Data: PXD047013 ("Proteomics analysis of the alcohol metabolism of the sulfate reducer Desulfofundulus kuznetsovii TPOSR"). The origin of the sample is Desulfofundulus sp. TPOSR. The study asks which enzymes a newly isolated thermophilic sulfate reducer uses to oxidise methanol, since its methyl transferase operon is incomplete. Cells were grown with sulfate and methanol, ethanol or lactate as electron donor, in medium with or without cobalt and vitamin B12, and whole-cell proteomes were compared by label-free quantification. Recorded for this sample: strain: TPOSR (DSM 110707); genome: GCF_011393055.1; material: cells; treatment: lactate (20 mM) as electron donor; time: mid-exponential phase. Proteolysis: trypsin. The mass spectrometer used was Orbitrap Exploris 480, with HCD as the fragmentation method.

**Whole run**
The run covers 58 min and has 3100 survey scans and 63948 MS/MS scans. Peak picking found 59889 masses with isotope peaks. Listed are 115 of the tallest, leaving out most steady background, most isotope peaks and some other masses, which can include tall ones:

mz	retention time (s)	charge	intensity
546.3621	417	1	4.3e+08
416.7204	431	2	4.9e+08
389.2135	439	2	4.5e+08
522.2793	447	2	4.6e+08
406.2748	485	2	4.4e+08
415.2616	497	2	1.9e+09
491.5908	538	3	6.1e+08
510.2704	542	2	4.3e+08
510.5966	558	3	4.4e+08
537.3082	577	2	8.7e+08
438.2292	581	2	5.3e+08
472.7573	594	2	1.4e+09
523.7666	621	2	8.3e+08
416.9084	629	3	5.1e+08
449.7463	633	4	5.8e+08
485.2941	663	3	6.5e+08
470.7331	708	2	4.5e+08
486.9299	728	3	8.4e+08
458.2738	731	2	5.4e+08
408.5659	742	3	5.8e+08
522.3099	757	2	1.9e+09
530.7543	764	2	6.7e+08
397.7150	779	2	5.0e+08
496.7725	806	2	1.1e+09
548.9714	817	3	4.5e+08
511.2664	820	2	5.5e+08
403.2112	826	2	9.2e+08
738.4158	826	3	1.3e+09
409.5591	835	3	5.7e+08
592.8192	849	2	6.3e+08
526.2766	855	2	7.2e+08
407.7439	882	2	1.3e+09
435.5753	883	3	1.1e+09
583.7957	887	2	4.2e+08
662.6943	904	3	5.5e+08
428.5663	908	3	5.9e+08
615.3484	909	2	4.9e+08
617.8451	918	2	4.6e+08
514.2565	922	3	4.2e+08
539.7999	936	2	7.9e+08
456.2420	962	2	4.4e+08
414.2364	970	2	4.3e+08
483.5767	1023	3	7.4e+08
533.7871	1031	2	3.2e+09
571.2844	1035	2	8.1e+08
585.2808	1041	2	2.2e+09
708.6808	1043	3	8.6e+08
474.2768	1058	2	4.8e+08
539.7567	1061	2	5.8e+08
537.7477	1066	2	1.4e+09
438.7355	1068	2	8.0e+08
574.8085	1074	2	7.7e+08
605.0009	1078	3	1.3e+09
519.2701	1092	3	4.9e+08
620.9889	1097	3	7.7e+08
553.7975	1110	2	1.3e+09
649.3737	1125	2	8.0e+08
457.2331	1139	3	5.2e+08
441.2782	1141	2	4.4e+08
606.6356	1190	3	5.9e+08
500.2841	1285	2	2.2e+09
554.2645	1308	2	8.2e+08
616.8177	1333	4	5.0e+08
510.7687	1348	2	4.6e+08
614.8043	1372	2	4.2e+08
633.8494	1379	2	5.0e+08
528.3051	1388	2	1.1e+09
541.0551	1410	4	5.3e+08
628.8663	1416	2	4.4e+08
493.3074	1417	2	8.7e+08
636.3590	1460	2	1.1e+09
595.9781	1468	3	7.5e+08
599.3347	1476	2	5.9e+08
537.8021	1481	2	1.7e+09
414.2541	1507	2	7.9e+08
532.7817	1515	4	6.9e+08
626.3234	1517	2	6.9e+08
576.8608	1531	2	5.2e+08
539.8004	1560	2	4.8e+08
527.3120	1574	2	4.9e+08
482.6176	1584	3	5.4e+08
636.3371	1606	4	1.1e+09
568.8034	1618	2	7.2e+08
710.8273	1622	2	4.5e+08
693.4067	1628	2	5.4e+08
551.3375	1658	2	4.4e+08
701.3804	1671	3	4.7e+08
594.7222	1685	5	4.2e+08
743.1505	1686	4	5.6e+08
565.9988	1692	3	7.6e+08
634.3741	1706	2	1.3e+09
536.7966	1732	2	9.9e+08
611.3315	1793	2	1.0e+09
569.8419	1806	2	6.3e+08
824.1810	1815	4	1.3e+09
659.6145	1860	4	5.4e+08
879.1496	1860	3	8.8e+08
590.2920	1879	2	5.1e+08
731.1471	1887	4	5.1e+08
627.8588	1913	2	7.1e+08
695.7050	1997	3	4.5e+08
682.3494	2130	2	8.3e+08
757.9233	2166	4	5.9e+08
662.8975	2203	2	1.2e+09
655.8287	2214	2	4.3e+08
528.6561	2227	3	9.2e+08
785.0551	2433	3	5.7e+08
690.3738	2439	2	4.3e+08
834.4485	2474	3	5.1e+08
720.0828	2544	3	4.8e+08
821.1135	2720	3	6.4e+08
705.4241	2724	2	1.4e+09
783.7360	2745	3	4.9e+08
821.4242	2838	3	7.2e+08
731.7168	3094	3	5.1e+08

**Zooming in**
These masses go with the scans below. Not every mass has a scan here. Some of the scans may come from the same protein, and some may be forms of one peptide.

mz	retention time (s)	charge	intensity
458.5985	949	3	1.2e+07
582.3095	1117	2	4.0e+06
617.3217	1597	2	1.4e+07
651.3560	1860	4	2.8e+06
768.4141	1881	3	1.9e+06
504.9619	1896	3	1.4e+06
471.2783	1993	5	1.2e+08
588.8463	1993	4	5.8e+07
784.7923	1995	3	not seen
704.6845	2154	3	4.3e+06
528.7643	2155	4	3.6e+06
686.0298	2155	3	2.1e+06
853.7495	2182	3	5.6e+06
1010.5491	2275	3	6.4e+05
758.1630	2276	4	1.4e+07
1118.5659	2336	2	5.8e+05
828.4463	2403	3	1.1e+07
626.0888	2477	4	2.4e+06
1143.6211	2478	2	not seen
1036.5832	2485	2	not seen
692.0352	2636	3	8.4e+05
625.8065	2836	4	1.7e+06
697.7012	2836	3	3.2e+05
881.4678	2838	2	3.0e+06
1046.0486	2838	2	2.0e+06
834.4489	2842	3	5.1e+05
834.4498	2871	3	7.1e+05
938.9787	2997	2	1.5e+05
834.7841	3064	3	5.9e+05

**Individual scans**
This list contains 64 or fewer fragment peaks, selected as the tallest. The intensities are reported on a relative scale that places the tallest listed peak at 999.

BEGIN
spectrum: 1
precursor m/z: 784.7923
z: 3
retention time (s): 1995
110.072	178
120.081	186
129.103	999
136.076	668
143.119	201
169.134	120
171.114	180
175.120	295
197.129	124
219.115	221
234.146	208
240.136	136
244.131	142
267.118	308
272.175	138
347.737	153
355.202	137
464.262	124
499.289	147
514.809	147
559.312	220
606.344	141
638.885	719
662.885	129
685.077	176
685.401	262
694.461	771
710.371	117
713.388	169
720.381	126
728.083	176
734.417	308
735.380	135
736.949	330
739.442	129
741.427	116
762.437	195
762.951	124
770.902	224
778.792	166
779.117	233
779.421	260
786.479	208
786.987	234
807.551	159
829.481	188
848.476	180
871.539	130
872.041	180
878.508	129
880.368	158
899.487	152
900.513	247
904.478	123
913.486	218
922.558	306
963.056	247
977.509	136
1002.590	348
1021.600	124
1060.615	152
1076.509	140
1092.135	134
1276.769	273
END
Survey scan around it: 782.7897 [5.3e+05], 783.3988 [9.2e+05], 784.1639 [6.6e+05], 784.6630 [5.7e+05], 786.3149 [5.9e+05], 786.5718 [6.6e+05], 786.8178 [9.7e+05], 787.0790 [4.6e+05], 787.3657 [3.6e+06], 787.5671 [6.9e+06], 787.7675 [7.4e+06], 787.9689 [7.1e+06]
Fragment annotation: 234.146 y2 +SK; 559.312 y5 +PVE; 829.481 y8 +AAK; 900.513 y9 +A; 514.809 y10²⁺ +K; 963.056 y19²⁺; 685.077 y20³⁺ +K; 171.114 b2 +GI; 499.289 b5 +EKA; 713.388 b7 +VD; 606.344 b12²⁺; 662.885 b13²⁺ +I; 762.437 b15²⁺ +KA; 129.103 y1-H2O; 741.427 y7-NH3; 143.119 a2; 778.792 prec-H2O³⁺; 779.117 prec-NH3³⁺
Candidates, best first:
  GIEKAVDKAVEAIKAAAKPVESK (90%)
Protein: Chaperonin GroEL (groEL, A0A1M6E6S5, Desulfofundulus thermosubterraneus)

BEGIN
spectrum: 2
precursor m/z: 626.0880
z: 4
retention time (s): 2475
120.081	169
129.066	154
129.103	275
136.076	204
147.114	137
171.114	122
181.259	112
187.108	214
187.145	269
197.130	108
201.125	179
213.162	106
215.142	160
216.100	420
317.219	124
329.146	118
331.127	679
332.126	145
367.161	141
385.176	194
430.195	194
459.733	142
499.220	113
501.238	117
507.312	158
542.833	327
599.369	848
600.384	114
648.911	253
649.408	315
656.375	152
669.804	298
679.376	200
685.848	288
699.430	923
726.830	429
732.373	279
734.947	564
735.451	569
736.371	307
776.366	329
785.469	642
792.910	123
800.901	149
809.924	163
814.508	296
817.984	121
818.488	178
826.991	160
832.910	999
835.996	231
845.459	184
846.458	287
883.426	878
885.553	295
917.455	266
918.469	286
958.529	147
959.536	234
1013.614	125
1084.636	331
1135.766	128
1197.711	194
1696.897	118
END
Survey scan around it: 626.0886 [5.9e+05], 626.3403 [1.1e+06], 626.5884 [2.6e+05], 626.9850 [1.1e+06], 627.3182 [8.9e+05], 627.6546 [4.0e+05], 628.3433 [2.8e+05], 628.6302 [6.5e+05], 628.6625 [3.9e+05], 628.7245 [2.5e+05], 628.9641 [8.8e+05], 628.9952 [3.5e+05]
Fragment annotation: 147.114 y1 +K; 317.219 y3 +GL; 814.508 y7; 885.553 y8 +A; 1013.614 y9 +Q; 507.312 y9²⁺; 1084.636 y10 +A; 542.833 y10²⁺; 1197.711 y11 +L; 599.369 y11²⁺; 648.911 y12²⁺ +V; 699.430 y13²⁺ +T; 734.947 y14²⁺ +A; 785.469 y15²⁺ +T; 835.996 y16²⁺ +T; 216.100 b2 +TN; 331.127 b3 +D; 430.195 b4 +V; 501.238 b5 +A; 129.103 y1-H2O; 826.991 y16-H2O²⁺; 129.066 internal AG; 171.114 internal VA; 201.125 internal TV; 213.162 internal VL; 329.146 internal NDV; 649.408 y12²⁺+i; 735.451 y14²⁺+i
Candidates, best first:
  TNDVAGDGTTTATVLAQAIVREGLK (99%)
Protein: Chaperonin GroEL (groEL, A0A1M6E6S5, Desulfofundulus thermosubterraneus)

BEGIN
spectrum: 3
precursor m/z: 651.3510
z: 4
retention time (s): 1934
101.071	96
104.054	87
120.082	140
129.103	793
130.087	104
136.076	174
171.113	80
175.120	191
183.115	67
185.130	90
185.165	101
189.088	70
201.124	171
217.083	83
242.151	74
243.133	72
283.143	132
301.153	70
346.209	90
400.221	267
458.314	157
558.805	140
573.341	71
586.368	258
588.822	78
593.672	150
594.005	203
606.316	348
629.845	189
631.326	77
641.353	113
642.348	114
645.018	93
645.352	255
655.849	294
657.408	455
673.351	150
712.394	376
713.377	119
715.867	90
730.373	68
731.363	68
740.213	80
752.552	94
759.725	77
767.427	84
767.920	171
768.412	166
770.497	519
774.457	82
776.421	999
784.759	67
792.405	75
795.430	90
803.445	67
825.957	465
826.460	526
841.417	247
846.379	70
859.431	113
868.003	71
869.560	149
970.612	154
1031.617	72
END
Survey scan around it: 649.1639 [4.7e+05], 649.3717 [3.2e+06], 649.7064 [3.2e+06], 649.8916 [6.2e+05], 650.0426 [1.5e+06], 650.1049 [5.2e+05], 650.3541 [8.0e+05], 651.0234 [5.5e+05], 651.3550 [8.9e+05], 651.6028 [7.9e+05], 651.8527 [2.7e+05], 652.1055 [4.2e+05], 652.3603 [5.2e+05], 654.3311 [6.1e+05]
Fragment annotation: 175.120 y1 +R; 458.314 y4 +AIV; 586.368 y5 +Q; 657.408 y6 +A; 770.497 y7 +L; 869.560 y8 +V; 970.612 y9 +T; 768.412 y23³⁺; 859.431 b8; 841.417 b8-H2O; 201.124 a2; 101.071 immonium Q
Candidates, best first:
  EVATKTNDVAGDGTTTATVLAQAIVR (90%)
Protein: Chaperonin GroEL (groEL, A0A1M6E6S5, Desulfofundulus thermosubterraneus)

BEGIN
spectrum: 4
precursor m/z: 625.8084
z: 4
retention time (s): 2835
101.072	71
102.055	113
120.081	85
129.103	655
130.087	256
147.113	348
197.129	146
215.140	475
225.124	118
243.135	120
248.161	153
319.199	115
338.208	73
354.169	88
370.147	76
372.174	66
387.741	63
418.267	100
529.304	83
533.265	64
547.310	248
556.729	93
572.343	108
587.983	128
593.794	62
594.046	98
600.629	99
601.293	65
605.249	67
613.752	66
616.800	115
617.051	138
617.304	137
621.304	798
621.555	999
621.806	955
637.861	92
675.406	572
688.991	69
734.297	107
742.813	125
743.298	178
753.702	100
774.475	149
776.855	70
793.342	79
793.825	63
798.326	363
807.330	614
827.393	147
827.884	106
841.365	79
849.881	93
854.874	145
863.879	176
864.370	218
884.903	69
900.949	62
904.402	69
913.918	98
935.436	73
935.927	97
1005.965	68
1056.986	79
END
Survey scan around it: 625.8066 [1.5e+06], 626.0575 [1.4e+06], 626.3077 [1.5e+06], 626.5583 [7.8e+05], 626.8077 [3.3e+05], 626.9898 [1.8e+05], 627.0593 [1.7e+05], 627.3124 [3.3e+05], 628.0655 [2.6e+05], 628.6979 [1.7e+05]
Fragment annotation: 147.113 y1 +K; 248.161 y2 +T; 319.199 y3 +A; 418.267 y4 +V; 547.310 y5 +E; 675.406 y6 +K; 338.208 y6²⁺; 774.475 y7 +V; 387.741 y7²⁺; 572.343 y11²⁺; 637.861 y12²⁺ +M; 587.983 y16³⁺; 243.135 b2 +EI; 372.174 b3 +E; 129.103 y1-H2O; 130.087 y1-NH3; 529.304 y5-H2O; 225.124 b2-H2O; 354.169 b3-H2O; 102.055 a1; 215.140 a2; 621.304 prec-H2O⁴⁺; 621.555 prec-NH3⁴⁺; 101.072 immonium Q; 120.081 immonium F; 621.806 prec-NH3⁴⁺+i
Candidates, best first:
  EIELTDPFENMGAQLVKEVATK with a calcium ion in place of two protons (+37.947 Da) (unlocalised) (90%)
Protein: Chaperonin GroEL (groEL, A0A1M6E6S5, Desulfofundulus thermosubterraneus)

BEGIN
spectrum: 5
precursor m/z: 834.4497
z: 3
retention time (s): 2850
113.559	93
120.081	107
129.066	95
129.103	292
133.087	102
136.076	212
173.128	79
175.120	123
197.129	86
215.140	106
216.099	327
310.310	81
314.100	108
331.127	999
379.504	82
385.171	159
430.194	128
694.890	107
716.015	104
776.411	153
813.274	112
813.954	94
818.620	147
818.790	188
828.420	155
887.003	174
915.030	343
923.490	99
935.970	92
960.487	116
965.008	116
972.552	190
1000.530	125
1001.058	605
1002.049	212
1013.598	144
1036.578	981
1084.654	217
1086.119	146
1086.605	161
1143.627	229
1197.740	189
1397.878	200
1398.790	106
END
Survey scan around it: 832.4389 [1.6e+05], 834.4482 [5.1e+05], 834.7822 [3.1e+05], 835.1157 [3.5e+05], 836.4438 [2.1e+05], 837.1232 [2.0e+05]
Same neutral mass as scan 2, at another charge, but 6 min later. Shared peaks include scan 2's b2, b3, b4 and y10.
Fragment annotation: 1084.654 y10; 1197.740 y11 +L; 915.030 y18²⁺; 972.552 y19²⁺ +D; 1001.058 y20²⁺ +G; 1036.578 y21²⁺ +A; 1086.119 y22²⁺ +V; 1143.627 y23²⁺ +D; 216.099 b2 +TN; 331.127 b3 +D; 430.194 b4 +V; 129.103 y1-H2O; 314.100 b3-NH3; 129.066 internal AG
Candidates, best first:
  TNDVAGDGTTTATVLAQAIVREGLK (90%)
Protein: Chaperonin GroEL (groEL, A0A1M6E6S5, Desulfofundulus thermosubterraneus)

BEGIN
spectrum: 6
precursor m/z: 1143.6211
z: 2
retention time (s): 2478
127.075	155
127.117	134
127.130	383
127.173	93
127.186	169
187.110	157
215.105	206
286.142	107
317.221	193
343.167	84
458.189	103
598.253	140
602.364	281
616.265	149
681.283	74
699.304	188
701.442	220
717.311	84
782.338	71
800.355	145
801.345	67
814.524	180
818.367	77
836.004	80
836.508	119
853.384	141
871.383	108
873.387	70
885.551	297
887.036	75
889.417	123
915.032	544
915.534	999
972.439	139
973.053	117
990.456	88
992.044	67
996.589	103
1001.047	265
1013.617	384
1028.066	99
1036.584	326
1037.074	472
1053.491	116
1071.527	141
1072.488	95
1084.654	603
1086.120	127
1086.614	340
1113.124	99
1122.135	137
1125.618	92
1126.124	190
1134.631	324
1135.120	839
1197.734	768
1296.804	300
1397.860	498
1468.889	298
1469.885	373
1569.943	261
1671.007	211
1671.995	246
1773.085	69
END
Against scan 2, the neutral mass is about 215.10 Da lighter. Recurring here: that scan's y3, y7, y8, y9, y10, y11 and y16²⁺. Moved by the same mass: that scan's b4 to 215.105 (b2 here), b5 to 286.142 (b3 here).
Fragment annotation: 317.221 y3 +GLK; 602.364 y5 +RE; 701.442 y6 +V; 814.524 y7 +I; 885.551 y8 +A; 1013.617 y9 +Q; 1084.654 y10 +A; 1197.734 y11 +L; 1296.804 y12 +V; 1397.860 y13 +T; 1468.889 y14 +A; 1569.943 y15 +T; 1671.007 y16 +T; 836.004 y16²⁺; 915.032 y18²⁺ +GT; 1001.047 y20²⁺ +GD; 1036.584 y21²⁺ +A; 1086.120 y22²⁺ +V; 215.105 b2 +DV; 286.142 b3 +A; 343.167 b4 +G; 458.189 b5 +D; 616.265 b7 +GT; 717.311 b8 +T; 818.367 b9 +T; 990.456 b11 +AT; 996.589 y9-NH3; 992.044 y20-H2O²⁺; 1028.066 y21-NH3²⁺; 598.253 b7-H2O; 699.304 b8-H2O; 800.355 b9-H2O; 871.383 b10-H2O; 972.439 b11-H2O; 187.110 a2; 1134.631 prec-H2O²⁺; 1135.120 prec-NH3²⁺; 836.508 y16²⁺+i; 915.534 y18²⁺+i; 1469.885 y14+i
Candidates, best first:
  DVAGDGTTTATVLAQAIVREGLK (99%)
Protein: Chaperonin GroEL (groEL, A0A1M6E6S5, Desulfofundulus thermosubterraneus)

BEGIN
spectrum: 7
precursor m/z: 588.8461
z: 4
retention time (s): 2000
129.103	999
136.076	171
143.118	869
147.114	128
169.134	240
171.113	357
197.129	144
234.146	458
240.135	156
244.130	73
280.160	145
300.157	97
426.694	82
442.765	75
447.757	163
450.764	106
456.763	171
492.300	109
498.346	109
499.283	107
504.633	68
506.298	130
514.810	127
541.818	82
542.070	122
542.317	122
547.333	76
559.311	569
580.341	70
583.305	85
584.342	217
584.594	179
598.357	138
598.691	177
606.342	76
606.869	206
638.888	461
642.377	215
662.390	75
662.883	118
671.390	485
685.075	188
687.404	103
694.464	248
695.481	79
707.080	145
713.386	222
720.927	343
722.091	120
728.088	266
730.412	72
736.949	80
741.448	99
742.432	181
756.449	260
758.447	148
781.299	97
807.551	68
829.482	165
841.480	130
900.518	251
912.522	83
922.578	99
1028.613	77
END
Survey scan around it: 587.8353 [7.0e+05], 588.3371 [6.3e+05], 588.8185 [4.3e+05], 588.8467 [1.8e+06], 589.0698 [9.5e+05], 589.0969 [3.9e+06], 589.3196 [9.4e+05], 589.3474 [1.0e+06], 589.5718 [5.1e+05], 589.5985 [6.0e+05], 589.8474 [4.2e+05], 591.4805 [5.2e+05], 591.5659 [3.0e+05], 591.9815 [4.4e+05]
Same neutral mass as scan 1, in a different charge state and at about the same time. The peaks in common include that scan's b12²⁺, b13²⁺, y2, y5, y8, y9, y10²⁺ and y20³⁺.
Fragment annotation: 147.114 y1 +K; 234.146 y2 +S; 559.311 y5 +PVE; 280.160 y5²⁺; 687.404 y6 +K; 758.447 y7 +A; 829.482 y8 +A; 900.518 y9 +A; 450.764 y9²⁺; 1028.613 y10 +K; 514.810 y10²⁺; 606.869 y12²⁺ +AI; 671.390 y13²⁺ +E; 720.927 y14²⁺ +V; 756.449 y15²⁺ +A; 504.633 y15³⁺; 547.333 y16³⁺ +K; 642.377 y19³⁺ +AVD; 685.075 y20³⁺ +K; 728.088 y21³⁺ +E; 171.113 b2 +GI; 300.157 b3 +E; 598.357 b6 +KAV; 713.386 b7 +D; 841.480 b8 +K; 912.522 b9 +A; 456.763 b9²⁺; 506.298 b10²⁺ +V; 606.342 b12²⁺ +EA; 662.883 b13²⁺ +I; 598.691 b18³⁺; 707.080 b21³⁺ +PVE; 129.103 y1-H2O; 662.390 y13-H2O²⁺; 447.757 b9-H2O²⁺; 143.118 a2; 584.342 prec-H2O⁴⁺; 584.594 prec-NH3⁴⁺; 169.134 internal PV-CO; 197.129 internal PV; 244.130 internal DK
Candidates, best first:
  GIEKAVDKAVEAIKAAAKPVESK (99%)
Protein: Chaperonin GroEL (groEL, A0A1M6E6S5, Desulfofundulus thermosubterraneus)

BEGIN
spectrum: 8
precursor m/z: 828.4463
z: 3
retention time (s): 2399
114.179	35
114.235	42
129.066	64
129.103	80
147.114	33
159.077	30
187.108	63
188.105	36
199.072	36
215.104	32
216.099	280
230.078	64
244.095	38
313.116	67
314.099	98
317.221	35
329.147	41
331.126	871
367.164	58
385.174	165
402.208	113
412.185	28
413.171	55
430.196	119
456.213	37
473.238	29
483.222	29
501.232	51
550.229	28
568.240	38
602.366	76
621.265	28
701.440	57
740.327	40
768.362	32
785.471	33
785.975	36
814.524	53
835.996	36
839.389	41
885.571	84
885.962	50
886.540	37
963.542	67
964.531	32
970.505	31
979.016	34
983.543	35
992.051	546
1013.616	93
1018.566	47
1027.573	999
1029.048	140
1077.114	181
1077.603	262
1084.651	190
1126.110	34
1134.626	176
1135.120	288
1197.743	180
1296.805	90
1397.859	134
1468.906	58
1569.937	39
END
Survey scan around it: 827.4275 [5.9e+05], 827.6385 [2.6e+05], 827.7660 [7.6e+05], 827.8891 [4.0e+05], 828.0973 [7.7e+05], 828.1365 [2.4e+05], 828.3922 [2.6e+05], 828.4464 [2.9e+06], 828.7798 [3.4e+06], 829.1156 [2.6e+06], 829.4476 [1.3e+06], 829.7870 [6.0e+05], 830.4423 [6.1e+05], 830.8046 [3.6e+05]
Fragment annotation: 147.114 y1 +K; 317.221 y3 +GL; 602.366 y5 +RE; 701.440 y6 +V; 814.524 y7 +I; 885.571 y8 +A; 1013.616 y9 +Q; 1084.651 y10 +A; 1197.743 y11 +L; 1296.805 y12 +V; 1397.859 y13 +T; 1468.906 y14 +A; 1569.937 y15 +T; 785.471 y15²⁺; 835.996 y16²⁺ +T; 963.542 y19²⁺ +DGT(-h2o); 992.051 y20²⁺ +G; 1027.573 y21²⁺ +A; 1077.114 y22²⁺ +V; 1134.626 y23²⁺ +D; 216.099 b2 +TN; 331.126 b3 +D; 430.196 b4 +V; 501.232 b5 +A; 129.103 y1-H2O; 983.543 y20-NH3²⁺; 1018.566 y21-H2O²⁺; 1126.110 y23-NH3²⁺; 199.072 b2-NH3; 313.116 b3-H2O; 314.099 b3-NH3; 412.185 b4-H2O; 413.171 b4-NH3; 483.222 b5-H2O; 188.105 a2; 473.238 a5; 129.066 internal AG; 187.108 internal DV-CO; 215.104 internal DV; 230.078 internal ND; 244.095 internal AGD; 329.147 internal NDV; 785.975 y15²⁺+i; 1135.120 y23²⁺+i
Candidates, best first:
  TNDVAGDGT(-h2o)TTATVLAQAIVREGLK (50%)
  TNDVAGD(-h2o)GTTTATVLAQAIVREGLK (35%)
  TNDVAGDGTT(-h2o)TATVLAQAIVREGLK (5%)
The doubt is over which residue is modified.
Protein: Chaperonin GroEL (groEL, A0A1M6E6S5, Desulfofundulus thermosubterraneus)

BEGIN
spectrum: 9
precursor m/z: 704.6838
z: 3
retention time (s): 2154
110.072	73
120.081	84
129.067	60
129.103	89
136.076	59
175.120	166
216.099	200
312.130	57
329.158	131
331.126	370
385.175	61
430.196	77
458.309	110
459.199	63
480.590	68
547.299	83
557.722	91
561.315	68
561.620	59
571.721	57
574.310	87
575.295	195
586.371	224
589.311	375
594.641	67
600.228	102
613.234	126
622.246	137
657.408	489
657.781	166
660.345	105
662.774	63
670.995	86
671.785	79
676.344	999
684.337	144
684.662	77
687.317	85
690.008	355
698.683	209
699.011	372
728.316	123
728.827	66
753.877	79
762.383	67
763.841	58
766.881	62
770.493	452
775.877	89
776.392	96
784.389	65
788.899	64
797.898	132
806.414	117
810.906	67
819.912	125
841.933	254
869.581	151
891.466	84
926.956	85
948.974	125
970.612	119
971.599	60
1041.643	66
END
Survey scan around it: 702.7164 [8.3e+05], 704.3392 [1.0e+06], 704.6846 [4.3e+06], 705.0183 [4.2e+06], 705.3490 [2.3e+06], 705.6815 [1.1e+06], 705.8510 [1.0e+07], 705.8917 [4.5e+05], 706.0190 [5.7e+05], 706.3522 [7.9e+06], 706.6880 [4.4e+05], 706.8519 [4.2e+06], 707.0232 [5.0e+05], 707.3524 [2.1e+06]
Against scan 2, this peptide measures about 389.29 Da lighter. Recurring here: that scan's b2, b3 and b4.
Fragment annotation: 175.120 y1 +R; 458.309 y4 +AIV; 586.371 y5 +Q; 657.408 y6 +A; 770.493 y7 +L; 970.612 y9 +TV; 1041.643 y10 +A; 806.414 y16²⁺; 841.933 y17²⁺ +A; 891.466 y18²⁺ +V; 594.641 y18³⁺; 948.974 y19²⁺ +D; 216.099 b2 +TN; 331.126 b3 +D; 430.196 b4 +V; 797.898 y16-NH3²⁺; 698.683 prec-H2O³⁺; 699.011 prec-NH3³⁺
Candidates, best first:
  TNDVAGDGTTTATVLAQAIVR with a calcium ion in place of two protons (+37.947 Da) (unlocalised) (90%)
Protein: Chaperonin GroEL (groEL, A0A1M6E6S5, Desulfofundulus thermosubterraneus)

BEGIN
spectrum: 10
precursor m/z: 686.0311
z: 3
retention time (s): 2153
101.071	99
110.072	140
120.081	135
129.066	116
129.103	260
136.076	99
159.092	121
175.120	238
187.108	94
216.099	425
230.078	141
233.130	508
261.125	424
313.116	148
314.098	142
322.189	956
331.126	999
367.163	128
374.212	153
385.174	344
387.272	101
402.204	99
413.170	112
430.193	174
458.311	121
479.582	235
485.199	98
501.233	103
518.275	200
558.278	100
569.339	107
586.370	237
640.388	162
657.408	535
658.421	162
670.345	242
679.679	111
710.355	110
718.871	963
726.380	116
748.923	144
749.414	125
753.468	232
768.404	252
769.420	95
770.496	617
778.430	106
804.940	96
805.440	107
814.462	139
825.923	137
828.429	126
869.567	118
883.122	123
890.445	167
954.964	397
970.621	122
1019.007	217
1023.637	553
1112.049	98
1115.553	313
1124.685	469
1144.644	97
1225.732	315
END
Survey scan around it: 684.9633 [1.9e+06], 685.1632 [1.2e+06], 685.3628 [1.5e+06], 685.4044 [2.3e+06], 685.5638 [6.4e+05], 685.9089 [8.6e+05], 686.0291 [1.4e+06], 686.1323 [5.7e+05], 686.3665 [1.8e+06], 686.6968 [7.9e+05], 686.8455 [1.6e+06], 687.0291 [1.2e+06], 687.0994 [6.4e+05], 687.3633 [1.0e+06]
Compared with scan 9, this peptide measures about 55.96 Da lighter. Recurring here: that scan's b2, b3, b4, y1, y4, y5, y6 and y7. Moved by the same mass, divided by the ion's charge: scan 9's y16²⁺ to 778.430.
Fragment annotation: 175.120 y1 +R; 387.272 y3 +IV; 458.311 y4 +A; 586.370 y5 +Q; 657.408 y6 +A; 770.496 y7 +L; 869.567 y8 +V; 1023.637 y10 +AT(-h2o); 1124.685 y11 +T; 1225.732 y12 +T; 778.430 y16²⁺; 216.099 b2 +TN; 331.126 b3 +D; 430.193 b4 +V; 501.233 b5 +A; 569.339 y5-NH3; 753.468 y7-NH3; 769.420 y16-H2O²⁺; 804.940 y17-H2O²⁺; 805.440 y17-NH3²⁺; 313.116 b3-H2O; 314.098 b3-NH3; 413.170 b4-NH3; 129.066 internal AG; 230.078 internal ND; 101.071 immonium Q
Candidates, best first:
  TNDVAGDGTTTAT(-h2o)VLAQAIVR (55%)
  TNDVAGDGTTT(-h2o)ATVLAQAIVR (20%)
  other (25%)
The doubt is over which residue is modified.
Protein: Chaperonin GroEL (groEL, A0A1M6E6S5, Desulfofundulus thermosubterraneus), if the peptide is right

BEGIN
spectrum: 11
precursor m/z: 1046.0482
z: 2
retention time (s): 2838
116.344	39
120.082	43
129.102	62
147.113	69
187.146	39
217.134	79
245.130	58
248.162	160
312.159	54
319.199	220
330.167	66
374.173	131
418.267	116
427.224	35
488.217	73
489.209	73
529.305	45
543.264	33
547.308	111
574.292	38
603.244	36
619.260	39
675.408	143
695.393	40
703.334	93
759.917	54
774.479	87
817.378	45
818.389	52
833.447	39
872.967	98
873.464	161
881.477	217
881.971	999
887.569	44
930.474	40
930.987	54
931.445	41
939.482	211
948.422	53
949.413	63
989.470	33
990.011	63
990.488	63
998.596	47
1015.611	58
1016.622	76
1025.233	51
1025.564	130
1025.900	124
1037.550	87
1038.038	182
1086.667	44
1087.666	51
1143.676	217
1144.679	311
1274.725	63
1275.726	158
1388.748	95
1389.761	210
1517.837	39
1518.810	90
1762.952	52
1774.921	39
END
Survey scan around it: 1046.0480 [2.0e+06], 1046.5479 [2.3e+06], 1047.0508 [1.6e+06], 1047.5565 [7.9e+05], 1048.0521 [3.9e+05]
Against scan 4, this peptide measures about 409.12 Da lighter. The peaks in common include that scan's y1, y2, y3, y4, y5, y6 and y7.
Fragment annotation: 147.113 y1 +K; 248.162 y2 +T; 319.199 y3 +A; 418.267 y4 +V; 547.308 y5 +E; 675.408 y6 +K; 774.479 y7 +V; 887.569 y8 +L; 1015.611 y9 +Q; 1086.667 y10 +A; 1143.676 y11 +G; 1274.725 y12 +M; 1388.748 y13 +N; 1517.837 y14 +E; 881.477 y16²⁺ +PF; 330.167 b3 +LTD; 427.224 b4 +P; 574.292 b5 +F; 703.334 b6 +E; 817.378 b7 +N; 948.422 b8 +M; 129.102 y1-H2O; 529.305 y5-H2O; 998.596 y9-NH3; 872.967 y16-NH3²⁺; 930.474 y17-NH3²⁺; 312.159 b3-H2O; 187.146 a2; 1037.550 prec-NH3²⁺; 374.173 internal PFE; 488.217 internal PFEN; 619.260 internal PFENM; 120.082 immonium F; 873.464 y16-NH3²⁺+i; 1087.666 y10+i
Candidates, best first:
  LTDPFENMGAQLVKEVATK (99%)
Protein: Chaperonin GroEL (groEL, A0A1M6E6S5, Desulfofundulus thermosubterraneus)

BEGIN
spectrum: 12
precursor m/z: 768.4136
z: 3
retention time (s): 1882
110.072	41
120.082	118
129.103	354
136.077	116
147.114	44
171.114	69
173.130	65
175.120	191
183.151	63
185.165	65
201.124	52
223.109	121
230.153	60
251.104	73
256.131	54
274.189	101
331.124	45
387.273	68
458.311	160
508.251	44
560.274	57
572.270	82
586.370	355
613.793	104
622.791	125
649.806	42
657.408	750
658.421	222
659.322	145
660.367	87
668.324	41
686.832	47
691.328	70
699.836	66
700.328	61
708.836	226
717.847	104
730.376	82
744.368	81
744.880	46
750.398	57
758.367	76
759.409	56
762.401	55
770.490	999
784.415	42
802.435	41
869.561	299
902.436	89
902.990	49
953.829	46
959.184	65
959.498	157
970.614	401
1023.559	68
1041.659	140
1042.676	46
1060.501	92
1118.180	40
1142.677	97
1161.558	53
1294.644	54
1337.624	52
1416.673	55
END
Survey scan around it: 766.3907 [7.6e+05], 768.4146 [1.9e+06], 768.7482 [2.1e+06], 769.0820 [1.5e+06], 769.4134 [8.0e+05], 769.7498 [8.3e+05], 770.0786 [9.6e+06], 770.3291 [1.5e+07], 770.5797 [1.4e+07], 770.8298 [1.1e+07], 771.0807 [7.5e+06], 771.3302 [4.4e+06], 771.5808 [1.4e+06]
Compared with scan 3, the neutral mass is about 299.16 Da lighter. Recurring here: that scan's y1, y4, y5, y6, y7, y8 and y9. Shifted by that mass: that scan's b8 to 560.274 (b5 here).
Fragment annotation: 175.120 y1 +R; 274.189 y2 +V; 387.273 y3 +I; 458.311 y4 +A; 586.370 y5 +Q; 657.408 y6 +A; 770.490 y7 +L; 869.561 y8 +V; 970.614 y9 +T; 1041.659 y10 +A; 1142.677 y11 +T; 230.153 b2 +TK; 560.274 b5 +TND; 730.376 b7 +VA; 902.436 b9 +GD; 1060.501 b11 +GT; 1161.558 b12 +T; 717.847 b15²⁺ +TAT; 750.398 y15-NH3²⁺; 572.270 b12-H2O²⁺; 622.791 b13-H2O²⁺; 1416.673 b15-H2O; 708.836 b15-H2O²⁺; 758.367 b16-H2O²⁺; 762.401 prec-H2O³⁺; 171.114 internal VA; 173.130 internal TV-CO; 201.124 internal TV
Candidates, best first:
  TKTNDVAGDGTTTATVLAQAIVR (99%)
Protein: Chaperonin GroEL (groEL, A0A1M6E6S5, Desulfofundulus thermosubterraneus)

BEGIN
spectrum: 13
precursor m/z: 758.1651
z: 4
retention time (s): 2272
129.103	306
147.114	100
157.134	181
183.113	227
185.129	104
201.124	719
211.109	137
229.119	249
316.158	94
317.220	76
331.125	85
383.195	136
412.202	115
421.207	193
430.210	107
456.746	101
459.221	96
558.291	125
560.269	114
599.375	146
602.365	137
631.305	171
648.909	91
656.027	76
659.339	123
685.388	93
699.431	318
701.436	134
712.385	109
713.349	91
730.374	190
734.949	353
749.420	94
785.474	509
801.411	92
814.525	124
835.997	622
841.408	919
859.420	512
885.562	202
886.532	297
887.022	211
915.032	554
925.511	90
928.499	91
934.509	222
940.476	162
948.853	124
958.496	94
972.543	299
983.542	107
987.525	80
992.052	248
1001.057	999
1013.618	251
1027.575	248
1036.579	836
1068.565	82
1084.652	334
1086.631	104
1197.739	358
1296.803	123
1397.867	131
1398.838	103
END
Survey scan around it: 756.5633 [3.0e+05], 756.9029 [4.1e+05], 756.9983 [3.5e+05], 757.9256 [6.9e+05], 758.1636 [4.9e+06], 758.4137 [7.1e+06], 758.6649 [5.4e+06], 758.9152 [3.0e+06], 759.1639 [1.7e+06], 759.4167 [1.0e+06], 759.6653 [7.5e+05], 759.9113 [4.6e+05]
Relative to scan 3, this peptide measures about 427.26 Da heavier. Recurring here: scan 3's b8. Moved by the same mass: scan 3's y1 to 602.365 (y5 here), y4 to 885.562 (y8 here), y5 to 1013.618 (y9 here), y6 to 1084.652 (y10 here), y7 to 1197.739 (y11 here).
Fragment annotation: 147.114 y1 +K; 317.220 y3 +GL; 602.365 y5 +RE; 701.436 y6 +V; 814.525 y7 +I; 885.562 y8 +A; 1013.618 y9 +Q; 1084.652 y10 +A; 1197.739 y11 +L; 599.375 y11²⁺; 1296.803 y12 +V; 648.909 y12²⁺; 1397.867 y13 +T; 699.431 y13²⁺; 734.949 y14²⁺ +A; 785.474 y15²⁺ +T; 835.997 y16²⁺ +T; 915.032 y18²⁺ +GT; 972.543 y19²⁺ +D; 1001.057 y20²⁺ +G; 1036.579 y21²⁺ +A; 934.509 y28³⁺; 229.119 b2 +EV; 859.420 b8; 430.210 b8²⁺; 958.496 b9 +V; 129.103 y1-H2O; 992.052 y20-H2O²⁺; 1027.575 y21-H2O²⁺; 211.109 b2-H2O; 383.195 b4-H2O; 841.408 b8-H2O; 421.207 b8-H2O²⁺; 940.476 b9-H2O; 201.124 a2; 157.134 internal LA-CO; 185.129 internal LA; 331.125 internal TND; 459.221 internal KTND
Candidates, best first:
  EVATKTNDVAGDGTTTATVLAQAIVREGLK (99%)
Protein: Chaperonin GroEL (groEL, A0A1M6E6S5, Desulfofundulus thermosubterraneus)

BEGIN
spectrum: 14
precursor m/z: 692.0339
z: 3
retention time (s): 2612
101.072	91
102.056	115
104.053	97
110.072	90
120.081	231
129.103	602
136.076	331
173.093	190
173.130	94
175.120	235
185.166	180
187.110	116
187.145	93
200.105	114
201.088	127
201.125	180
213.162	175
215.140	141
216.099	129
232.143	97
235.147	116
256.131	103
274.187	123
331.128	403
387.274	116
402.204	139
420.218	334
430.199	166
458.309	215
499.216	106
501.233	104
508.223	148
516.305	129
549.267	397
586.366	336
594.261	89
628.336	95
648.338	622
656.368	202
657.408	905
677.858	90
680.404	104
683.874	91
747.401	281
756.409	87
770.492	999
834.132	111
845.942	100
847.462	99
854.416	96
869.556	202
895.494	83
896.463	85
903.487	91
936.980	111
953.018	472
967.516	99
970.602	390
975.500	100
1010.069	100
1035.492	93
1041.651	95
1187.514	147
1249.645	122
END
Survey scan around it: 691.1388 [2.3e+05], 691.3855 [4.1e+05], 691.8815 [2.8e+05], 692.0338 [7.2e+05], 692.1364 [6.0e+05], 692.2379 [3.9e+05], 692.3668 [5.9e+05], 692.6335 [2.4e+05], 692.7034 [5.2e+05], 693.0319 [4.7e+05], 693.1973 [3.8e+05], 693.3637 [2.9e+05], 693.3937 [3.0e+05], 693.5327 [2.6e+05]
Against scan 9, this peptide measures about 37.95 Da lighter. Recurring here: scan 9's b4, y1, y4, y5, y6, y7, y9 and y10.
Fragment annotation: 175.120 y1 +R; 274.187 y2 +V; 387.274 y3 +I; 458.309 y4 +A; 586.366 y5 +Q; 657.408 y6 +A; 770.492 y7 +L; 869.556 y8 +V; 970.602 y9 +T; 1041.651 y10 +A; 216.099 b2 +TN; 331.128 b3 +D; 430.199 b4 +V; 501.233 b5 +A; 1187.514 b13-H2O; 101.072 immonium Q
Candidates, best first:
  TNDVAGDGTTTATVLAQAIVR (99%)
Protein: Chaperonin GroEL (groEL, A0A1M6E6S5, Desulfofundulus thermosubterraneus)
Likely also present: VLAEKDPGKLPWGELGVDIVVESTGR, charge 4, m/z 691.88; its peaks: 213.162 b2; 232.143 y2; 549.267 y5; 648.338 y6; 656.368 b6; 747.401 y7

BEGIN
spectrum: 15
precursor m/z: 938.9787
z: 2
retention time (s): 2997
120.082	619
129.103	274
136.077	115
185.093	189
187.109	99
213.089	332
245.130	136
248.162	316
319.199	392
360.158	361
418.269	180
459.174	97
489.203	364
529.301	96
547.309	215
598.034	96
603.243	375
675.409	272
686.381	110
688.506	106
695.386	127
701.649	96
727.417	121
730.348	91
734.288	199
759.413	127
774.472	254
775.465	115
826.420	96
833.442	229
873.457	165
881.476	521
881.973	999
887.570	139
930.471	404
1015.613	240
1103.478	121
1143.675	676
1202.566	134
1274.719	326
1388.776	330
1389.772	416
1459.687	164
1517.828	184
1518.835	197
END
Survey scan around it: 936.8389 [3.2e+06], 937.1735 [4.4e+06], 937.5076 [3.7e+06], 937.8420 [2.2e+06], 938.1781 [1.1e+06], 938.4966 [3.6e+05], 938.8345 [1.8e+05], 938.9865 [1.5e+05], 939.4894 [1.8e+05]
Relative to scan 11, this peptide measures about 214.14 Da lighter. The peaks in common include that scan's y7, y8, y9, y11, y12, y13, y14 and y16²⁺. Shifted by that mass: scan 11's b4 to 213.089 (b2 here), b5 to 360.158 (b3 here), b6 to 489.203 (b4 here), b7 to 603.243 (b5 here), b8 to 734.288 (b6 here).
Fragment annotation: 248.162 y2 +TK; 319.199 y3 +A; 418.269 y4 +V; 547.309 y5 +E; 675.409 y6 +K; 774.472 y7 +V; 887.570 y8 +L; 1015.613 y9 +Q; 1143.675 y11 +GA; 1274.719 y12 +M; 1388.776 y13 +N; 1517.828 y14 +E; 759.413 y14²⁺; 881.476 y16²⁺ +PF; 213.089 b2 +DP; 360.158 b3 +F; 489.203 b4 +E; 603.243 b5 +N; 734.288 b6 +M; 1103.478 b10; 1202.566 b11 +V; 1459.687 b13 +KE; 730.348 b13²⁺; 129.103 y1-H2O; 529.301 y5-H2O; 686.381 y13-NH3²⁺; 185.093 a2; 930.471 prec-NH3²⁺; 245.130 internal PF; 120.082 immonium F; 881.973 y16²⁺+i; 1389.772 y13+i; 1518.835 y14+i
Candidates, best first:
  DPFENMGAQLVKEVATK (99%)
Protein: Chaperonin GroEL (groEL, A0A1M6E6S5, Desulfofundulus thermosubterraneus)

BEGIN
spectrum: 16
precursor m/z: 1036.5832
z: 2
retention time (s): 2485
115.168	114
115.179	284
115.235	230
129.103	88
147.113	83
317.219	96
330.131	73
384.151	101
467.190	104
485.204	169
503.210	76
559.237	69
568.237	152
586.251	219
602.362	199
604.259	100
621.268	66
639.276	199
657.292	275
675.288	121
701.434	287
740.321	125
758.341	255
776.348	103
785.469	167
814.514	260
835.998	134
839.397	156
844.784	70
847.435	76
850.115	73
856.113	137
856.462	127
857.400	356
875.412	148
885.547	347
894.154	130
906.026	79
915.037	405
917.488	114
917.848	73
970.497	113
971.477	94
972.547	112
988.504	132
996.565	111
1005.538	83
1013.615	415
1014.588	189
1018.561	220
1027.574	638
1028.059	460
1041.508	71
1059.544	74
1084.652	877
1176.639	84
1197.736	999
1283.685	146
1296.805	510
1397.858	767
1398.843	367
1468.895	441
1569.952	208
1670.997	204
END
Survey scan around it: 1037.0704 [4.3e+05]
Compared with scan 6, this peptide measures about 214.08 Da lighter. Shared peaks include scan 6's y11, y12, y13, y14, y15, y16, y16²⁺ and y18²⁺.
Fragment annotation: 147.113 y1 +K; 317.219 y3 +GL; 602.362 y5 +RE; 701.434 y6 +V; 814.514 y7 +I; 885.547 y8 +A; 1013.615 y9 +Q; 1084.652 y10 +A; 1197.736 y11 +L; 1296.805 y12 +V; 1397.858 y13 +T; 1468.895 y14 +A; 1569.952 y15 +T; 785.469 y15²⁺; 1670.997 y16 +T; 835.998 y16²⁺; 915.037 y18²⁺ +GT; 972.547 y19²⁺ +D; 503.210 b6; 604.259 b7 +T; 675.288 b8 +A; 776.348 b9 +T; 875.412 b10 +V; 988.504 b11 +L; 1059.544 b12 +A; 129.103 y1-H2O; 906.026 y18-H2O²⁺; 384.151 b5-H2O; 485.204 b6-H2O; 586.251 b7-H2O; 657.292 b8-H2O; 758.341 b9-H2O; 857.400 b10-H2O; 970.497 b11-H2O; 1041.508 b12-H2O; 1027.574 prec-H2O²⁺; 1028.059 prec-NH3²⁺
Candidates, best first:
  AGDGTTTATVLAQAIVREGLK (90%)
Protein: Chaperonin GroEL (groEL, A0A1M6E6S5, Desulfofundulus thermosubterraneus)

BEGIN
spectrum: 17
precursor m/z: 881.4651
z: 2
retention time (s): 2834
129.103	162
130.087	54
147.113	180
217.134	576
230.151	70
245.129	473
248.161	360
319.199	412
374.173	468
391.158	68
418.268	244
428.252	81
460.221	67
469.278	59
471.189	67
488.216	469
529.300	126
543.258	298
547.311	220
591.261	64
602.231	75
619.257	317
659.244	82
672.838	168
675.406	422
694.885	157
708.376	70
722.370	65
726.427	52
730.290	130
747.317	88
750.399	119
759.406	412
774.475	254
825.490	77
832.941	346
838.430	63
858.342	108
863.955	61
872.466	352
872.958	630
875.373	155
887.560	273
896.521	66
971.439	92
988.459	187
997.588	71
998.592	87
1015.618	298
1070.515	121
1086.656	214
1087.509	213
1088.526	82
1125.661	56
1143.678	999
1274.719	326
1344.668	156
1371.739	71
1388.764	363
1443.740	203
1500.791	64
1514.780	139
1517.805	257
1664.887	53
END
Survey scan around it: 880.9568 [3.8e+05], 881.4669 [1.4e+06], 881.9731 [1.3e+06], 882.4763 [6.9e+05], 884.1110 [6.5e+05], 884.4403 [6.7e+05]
Compared with scan 15, the neutral mass is about 115.03 Da lighter. Shared peaks include scan 15's y7, y8, y9, y11, y12, y13, y14 and y14²⁺. Moved by the same mass: scan 15's b3 to 245.129 (b2 here), b4 to 374.173 (b3 here), b5 to 488.216 (b4 here), b6 to 619.257 (b5 here), b10 to 988.459 (b9 here).
Fragment annotation: 147.113 y1 +K; 248.161 y2 +T; 319.199 y3 +A; 418.268 y4 +V; 547.311 y5 +E; 675.406 y6 +K; 774.475 y7 +V; 887.560 y8 +L; 1015.618 y9 +Q; 1086.656 y10 +A; 1143.678 y11 +G; 1274.719 y12 +M; 1388.764 y13 +N; 694.885 y13²⁺; 1517.805 y14 +E; 759.406 y14²⁺; 1664.887 y15 +F; 832.941 y15²⁺; 245.129 b2 +PF; 374.173 b3 +E; 488.216 b4 +N; 619.257 b5 +M; 747.317 b7 +GA; 875.373 b8 +Q; 988.459 b9 +L; 1344.668 b12 +VKE; 672.838 b12²⁺; 1443.740 b13 +V; 722.370 b13²⁺; 1514.780 b14 +A; 129.103 y1-H2O; 130.087 y1-NH3; 230.151 y2-H2O; 529.300 y5-H2O; 998.592 y9-NH3; 1125.661 y11-H2O; 1371.739 y13-NH3; 1500.791 y14-NH3; 750.399 y14-H2O²⁺; 471.189 b4-NH3; 602.231 b5-NH3; 730.290 b7-NH3; 858.342 b8-NH3; 971.439 b9-NH3; 217.134 a2; 460.221 a4; 591.261 a5; 872.466 prec-H2O²⁺; 872.958 prec-NH3²⁺; 428.252 internal KEVA
Candidates, best first:
  PFENMGAQLVKEVATK (99%)
Protein: Chaperonin GroEL (groEL, A0A1M6E6S5, Desulfofundulus thermosubterraneus)

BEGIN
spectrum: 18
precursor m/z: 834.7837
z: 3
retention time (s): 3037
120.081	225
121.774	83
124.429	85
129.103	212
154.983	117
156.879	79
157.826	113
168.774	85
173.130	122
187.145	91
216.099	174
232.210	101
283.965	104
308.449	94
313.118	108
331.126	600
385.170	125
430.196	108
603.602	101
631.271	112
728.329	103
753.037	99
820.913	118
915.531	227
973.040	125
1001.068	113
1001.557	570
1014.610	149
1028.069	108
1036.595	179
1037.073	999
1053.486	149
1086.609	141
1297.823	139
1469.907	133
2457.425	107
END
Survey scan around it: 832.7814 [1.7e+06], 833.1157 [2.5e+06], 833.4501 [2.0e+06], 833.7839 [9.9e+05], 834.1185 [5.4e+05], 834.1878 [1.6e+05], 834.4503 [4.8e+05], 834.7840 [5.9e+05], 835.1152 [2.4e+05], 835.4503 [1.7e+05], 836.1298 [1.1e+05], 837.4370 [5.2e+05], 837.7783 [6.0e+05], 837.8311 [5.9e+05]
Relative to scan 5, this peptide measures about 1.00 Da heavier. Shared peaks include scan 5's b2, b3 and b4. Moved by the same mass, divided by the ion's charge: scan 5's y18²⁺ to 915.531, y19²⁺ to 973.040, y20²⁺ to 1001.557, y21²⁺ to 1037.073, y22²⁺ to 1086.609.
Fragment annotation: 1014.610 y9; 1469.907 y14; 915.531 y18²⁺; 973.040 y19²⁺ +D; 1001.557 y20²⁺ +G; 1037.073 y21²⁺ +A; 1086.609 y22²⁺ +V; 216.099 b2 +TN; 331.126 b3 +D; 430.196 b4 +V; 129.103 y1-H2O; 1028.069 y21-H2O²⁺; 313.118 b3-H2O
Candidates, best first:
  TNDVAGDGTTTATVLAQ(deam)AIVREGLK (80%)
  other (20%)
Protein: Chaperonin GroEL (groEL, A0A1M6E6S5, Desulfofundulus thermosubterraneus), if the peptide is right

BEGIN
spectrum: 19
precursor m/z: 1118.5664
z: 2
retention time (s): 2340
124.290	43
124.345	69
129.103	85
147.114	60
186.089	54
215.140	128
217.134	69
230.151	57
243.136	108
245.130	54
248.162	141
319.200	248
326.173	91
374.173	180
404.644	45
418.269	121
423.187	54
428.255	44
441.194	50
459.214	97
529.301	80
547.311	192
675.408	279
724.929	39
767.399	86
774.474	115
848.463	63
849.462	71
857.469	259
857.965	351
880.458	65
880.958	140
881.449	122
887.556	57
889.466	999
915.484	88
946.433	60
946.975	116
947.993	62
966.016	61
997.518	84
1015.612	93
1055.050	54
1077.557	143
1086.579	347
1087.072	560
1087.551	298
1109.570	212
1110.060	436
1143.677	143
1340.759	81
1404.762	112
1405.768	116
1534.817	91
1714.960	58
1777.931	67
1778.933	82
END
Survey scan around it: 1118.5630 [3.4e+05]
Compared with scan 11, the neutral mass is about 145.04 Da heavier. The peaks in common include that scan's y3, y4, y5, y6, y7, y8, y9 and y11.
Fragment annotation: 147.114 y1 +K; 248.162 y2 +T; 319.200 y3 +A; 418.269 y4 +V; 547.311 y5 +E; 675.408 y6 +K; 774.474 y7 +V; 887.556 y8 +L; 1015.612 y9 +Q; 1143.677 y11 +GA; 1404.762 y13 +NM(ox); 767.399 y14²⁺ +E; 1777.931 y16 +PF; 889.466 y16²⁺; 946.975 y17²⁺ +D; 997.518 y18²⁺ +T; 243.136 b2 +EL; 459.214 b4 +TD; 946.433 b8; 129.103 y1-H2O; 230.151 y2-H2O; 529.301 y5-H2O; 1340.759 y13-CH4SO; 857.469 y16-CH4SO²⁺; 880.458 y16-H2O²⁺; 880.958 y16-NH3²⁺; 326.173 b3-H2O; 441.194 b4-H2O; 215.140 a2; 1109.570 prec-H2O²⁺; 1110.060 prec-NH3²⁺; 217.134 internal PF-CO; 245.130 internal PF; 374.173 internal PFE; 428.255 internal KEVA; 857.965 y16-CH4SO²⁺+i; 1405.768 y13+i; 1778.933 y16+i
Candidates, best first:
  ELTDPFENM(ox)GAQLVKEVATK (99%)
Protein: Chaperonin GroEL (groEL, A0A1M6E6S5, Desulfofundulus thermosubterraneus)

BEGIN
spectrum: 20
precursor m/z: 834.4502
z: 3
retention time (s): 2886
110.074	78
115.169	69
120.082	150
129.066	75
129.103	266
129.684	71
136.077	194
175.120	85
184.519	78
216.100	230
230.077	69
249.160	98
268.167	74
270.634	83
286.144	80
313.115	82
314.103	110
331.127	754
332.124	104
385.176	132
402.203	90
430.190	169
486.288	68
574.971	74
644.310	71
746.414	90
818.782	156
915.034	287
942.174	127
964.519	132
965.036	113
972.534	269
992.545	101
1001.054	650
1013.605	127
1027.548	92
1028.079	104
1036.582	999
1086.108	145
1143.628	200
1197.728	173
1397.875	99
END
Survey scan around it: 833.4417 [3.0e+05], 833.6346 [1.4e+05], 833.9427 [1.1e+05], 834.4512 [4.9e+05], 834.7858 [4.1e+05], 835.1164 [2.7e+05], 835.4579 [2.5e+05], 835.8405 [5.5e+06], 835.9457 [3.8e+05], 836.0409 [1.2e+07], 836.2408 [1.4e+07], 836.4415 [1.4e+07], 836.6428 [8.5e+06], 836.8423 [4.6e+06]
Same precursor as scan 5. Shared peaks include that scan's b4, y11, y18²⁺, y19²⁺, y20²⁺, y21²⁺, y22²⁺ and y23²⁺.
Fragment annotation: 1013.605 y9; 1197.728 y11 +LA; 1397.875 y13 +TV; 915.034 y18²⁺; 972.534 y19²⁺ +D; 1001.054 y20²⁺ +G; 1036.582 y21²⁺ +A; 1086.108 y22²⁺ +V; 1143.628 y23²⁺ +D; 216.100 b2 +TN; 331.127 b3 +D; 430.190 b4 +V; 129.103 y1-H2O; 992.545 y20-NH3²⁺; 1027.548 y21-H2O²⁺; 313.115 b3-H2O; 314.103 b3-NH3; 402.203 a4; 129.066 internal AG; 230.077 internal ND
Candidates, best first:
  TNDVAGDGTTTATVLAQAIVREGLK (90%)
Protein: Chaperonin GroEL (groEL, A0A1M6E6S5, Desulfofundulus thermosubterraneus)

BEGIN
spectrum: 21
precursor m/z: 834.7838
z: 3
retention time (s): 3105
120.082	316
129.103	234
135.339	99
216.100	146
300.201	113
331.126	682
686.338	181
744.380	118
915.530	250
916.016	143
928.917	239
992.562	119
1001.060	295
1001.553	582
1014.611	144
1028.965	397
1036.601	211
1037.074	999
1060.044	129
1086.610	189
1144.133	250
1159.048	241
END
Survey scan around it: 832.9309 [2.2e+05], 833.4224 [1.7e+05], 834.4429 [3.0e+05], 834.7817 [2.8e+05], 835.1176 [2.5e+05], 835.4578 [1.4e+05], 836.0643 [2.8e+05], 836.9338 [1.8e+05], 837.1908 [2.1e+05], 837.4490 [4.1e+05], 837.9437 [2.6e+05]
Relative to scan 20, the neutral mass is about 1.00 Da heavier. The peaks in common include that scan's b2 and b3. Moved by the same mass, divided by the ion's charge: scan 20's y9 to 1014.611, y18²⁺ to 915.530, y20²⁺ to 1001.553, y21²⁺ to 1037.074, y22²⁺ to 1086.610.
Fragment annotation: 1014.611 y9; 915.530 y18²⁺; 1001.553 y20²⁺ +GD; 1037.074 y21²⁺ +A; 1086.610 y22²⁺ +V; 1144.133 y23²⁺ +D; 216.100 b2 +TN; 331.126 b3 +D; 129.103 y1-H2O
Candidates, best first:
  TNDVAGDGTTTATVLAQ(deam)AIVREGLK (80%)
  other (20%)
Protein: Chaperonin GroEL (groEL, A0A1M6E6S5, Desulfofundulus thermosubterraneus), if the peptide is right

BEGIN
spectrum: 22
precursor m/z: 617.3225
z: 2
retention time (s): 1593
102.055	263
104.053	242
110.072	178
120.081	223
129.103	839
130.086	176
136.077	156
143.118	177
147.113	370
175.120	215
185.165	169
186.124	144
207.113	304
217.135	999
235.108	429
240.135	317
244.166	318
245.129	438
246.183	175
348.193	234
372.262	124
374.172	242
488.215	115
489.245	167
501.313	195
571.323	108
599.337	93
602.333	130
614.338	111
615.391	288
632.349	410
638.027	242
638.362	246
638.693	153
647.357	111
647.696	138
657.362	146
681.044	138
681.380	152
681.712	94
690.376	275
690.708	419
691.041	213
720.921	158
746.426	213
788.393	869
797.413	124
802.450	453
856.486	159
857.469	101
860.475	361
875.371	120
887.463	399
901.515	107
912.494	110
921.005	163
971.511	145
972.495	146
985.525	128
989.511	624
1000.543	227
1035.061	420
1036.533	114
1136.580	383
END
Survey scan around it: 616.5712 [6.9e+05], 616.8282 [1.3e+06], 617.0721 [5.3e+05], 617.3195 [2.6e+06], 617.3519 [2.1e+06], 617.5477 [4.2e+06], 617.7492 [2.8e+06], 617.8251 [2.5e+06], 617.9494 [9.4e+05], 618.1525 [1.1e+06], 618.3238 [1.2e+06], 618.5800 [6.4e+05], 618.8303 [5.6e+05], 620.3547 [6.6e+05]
Against scan 17, this peptide measures about 528.29 Da lighter. Shared peaks include that scan's b2, b3, b4, b8 and y1. Shifted by that mass: that scan's y7 to 246.183 (y2 here), y11 to 615.391 (y6 here), y12 to 746.426 (y7 here), y13 to 860.475 (y8 here), y14 to 989.511 (y9 here).
Fragment annotation: 147.113 y1 +K; 246.183 y2 +V; 615.391 y6; 746.426 y7 +M; 860.475 y8 +N; 989.511 y9 +E; 1136.580 y10 +F; 245.129 b2 +PF; 374.172 b3 +E; 488.215 b4 +N; 875.371 b8; 129.103 y1-H2O; 130.086 y1-NH3; 971.511 y9-H2O; 972.495 y9-NH3; 217.135 a2; 102.055 immonium E; 104.053 immonium M; 120.081 immonium F
Candidates, best first:
  PFENMGAQLVK (99%)
Protein: Chaperonin GroEL (groEL, A0A1M6E6S5, Desulfofundulus thermosubterraneus)

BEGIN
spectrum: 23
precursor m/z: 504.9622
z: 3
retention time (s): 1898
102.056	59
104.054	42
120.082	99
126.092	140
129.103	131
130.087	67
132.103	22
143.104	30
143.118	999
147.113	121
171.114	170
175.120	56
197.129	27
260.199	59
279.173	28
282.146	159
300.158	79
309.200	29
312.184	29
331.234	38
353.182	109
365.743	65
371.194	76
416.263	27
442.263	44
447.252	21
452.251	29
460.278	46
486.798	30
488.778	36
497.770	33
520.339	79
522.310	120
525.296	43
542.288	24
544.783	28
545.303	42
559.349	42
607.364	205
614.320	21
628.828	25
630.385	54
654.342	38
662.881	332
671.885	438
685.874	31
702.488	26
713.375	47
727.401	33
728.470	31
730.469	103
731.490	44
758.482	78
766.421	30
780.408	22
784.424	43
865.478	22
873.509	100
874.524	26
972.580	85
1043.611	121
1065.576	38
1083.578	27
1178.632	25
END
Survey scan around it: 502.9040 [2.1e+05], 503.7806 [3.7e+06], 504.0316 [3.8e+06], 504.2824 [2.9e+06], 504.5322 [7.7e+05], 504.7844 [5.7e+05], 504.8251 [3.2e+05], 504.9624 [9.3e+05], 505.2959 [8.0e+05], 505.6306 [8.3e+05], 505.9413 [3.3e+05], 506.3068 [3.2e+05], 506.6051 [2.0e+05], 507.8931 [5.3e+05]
Against scan 7, the neutral mass is about 839.49 Da lighter. The peaks in common include scan 7's b2, b3 and y1.
Fragment annotation: 147.113 y1 +K; 260.199 y2 +I; 331.234 y3 +A; 460.278 y4 +E; 559.349 y5 +V; 630.385 y6 +A; 758.482 y7 +K; 873.509 y8 +D; 972.580 y9 +V; 486.798 y9²⁺; 1043.611 y10 +A; 522.310 y10²⁺; 607.364 y11²⁺ +K(ac); 671.885 y12²⁺ +E; 171.114 b2 +GI; 300.158 b3 +E; 129.103 y1-H2O; 130.087 y1-NH3; 662.881 y12-H2O²⁺; 282.146 b3-H2O; 452.251 b4-H2O; 865.478 b8-H2O; 143.118 a2; 353.182 internal EK(ac)A-H2O; 371.194 internal EK(ac)A; 102.056 immonium E; 126.092 immonium K(ac)-NH3
Candidates, best first:
  GIEK(ac)AVDKAVEAIK (99%)
Protein: Chaperonin GroEL (groEL, A0A1M6E6S5, Desulfofundulus thermosubterraneus)

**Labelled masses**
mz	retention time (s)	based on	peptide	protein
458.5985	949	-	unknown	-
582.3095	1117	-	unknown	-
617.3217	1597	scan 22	PFENMGAQLVK	groEL
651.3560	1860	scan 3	EVATKTNDVAGDGTTTATVLAQAIVR	groEL
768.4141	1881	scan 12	TKTNDVAGDGTTTATVLAQAIVR	groEL
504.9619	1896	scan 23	GIEK(ac)AVDKAVEAIK	groEL
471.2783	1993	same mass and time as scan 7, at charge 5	GIEKAVDKAVEAIKAAAKPVESK	groEL
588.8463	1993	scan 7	GIEKAVDKAVEAIKAAAKPVESK	groEL
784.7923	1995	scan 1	GIEKAVDKAVEAIKAAAKPVESK	groEL
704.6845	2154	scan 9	TNDVAGDGTTTATVLAQAIVR with a calcium ion in place of two protons (+37.947 Da); the site is not settled	groEL
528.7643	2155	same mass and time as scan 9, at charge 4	TNDVAGDGTTTATVLAQAIVR + a calcium ion in place of two protons (+37.947 Da) (site open)	groEL
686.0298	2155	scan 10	TNDVAGDGTTTAT(-h2o)VLAQAIVR (uncertain)	groEL, if the peptide is right
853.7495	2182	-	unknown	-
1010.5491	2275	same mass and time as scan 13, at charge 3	EVATKTNDVAGDGTTTATVLAQAIVREGLK	groEL
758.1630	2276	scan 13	EVATKTNDVAGDGTTTATVLAQAIVREGLK	groEL
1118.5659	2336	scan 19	ELTDPFENM(ox)GAQLVKEVATK	groEL
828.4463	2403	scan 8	TNDVAGDGT(-h2o)TTATVLAQAIVREGLK (site uncertain)	groEL
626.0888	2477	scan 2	TNDVAGDGTTTATVLAQAIVREGLK	groEL
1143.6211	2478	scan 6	DVAGDGTTTATVLAQAIVREGLK	groEL
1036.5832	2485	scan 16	AGDGTTTATVLAQAIVREGLK	groEL
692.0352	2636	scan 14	TNDVAGDGTTTATVLAQAIVR	groEL
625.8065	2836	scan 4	EIELTDPFENMGAQLVKEVATK + a calcium ion in place of two protons (+37.947 Da) (site open)	groEL
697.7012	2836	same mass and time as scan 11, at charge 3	LTDPFENMGAQLVKEVATK	groEL
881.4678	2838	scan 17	PFENMGAQLVKEVATK	groEL
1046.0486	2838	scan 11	LTDPFENMGAQLVKEVATK	groEL
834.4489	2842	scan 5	TNDVAGDGTTTATVLAQAIVREGLK	groEL
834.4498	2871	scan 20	TNDVAGDGTTTATVLAQAIVREGLK	groEL
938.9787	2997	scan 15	DPFENMGAQLVKEVATK	groEL
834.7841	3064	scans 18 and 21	TNDVAGDGTTTATVLAQ(deam)AIVREGLK (uncertain)	groEL, if the peptide is right

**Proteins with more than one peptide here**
- Scans 1, 2, 3, 4, 5, 6, 7, 8, 9, 11, 12, 13, 14, 15, 16, 17, 19, 20, 22 and 23: 15 peptides of Chaperonin GroEL (groEL, A0A1M6E6S5, Desulfofundulus thermosubterraneus). These scans cover residues 59-105 and 119-141 of its 539 residues. Scans 10, 18 and 21 may belong here too.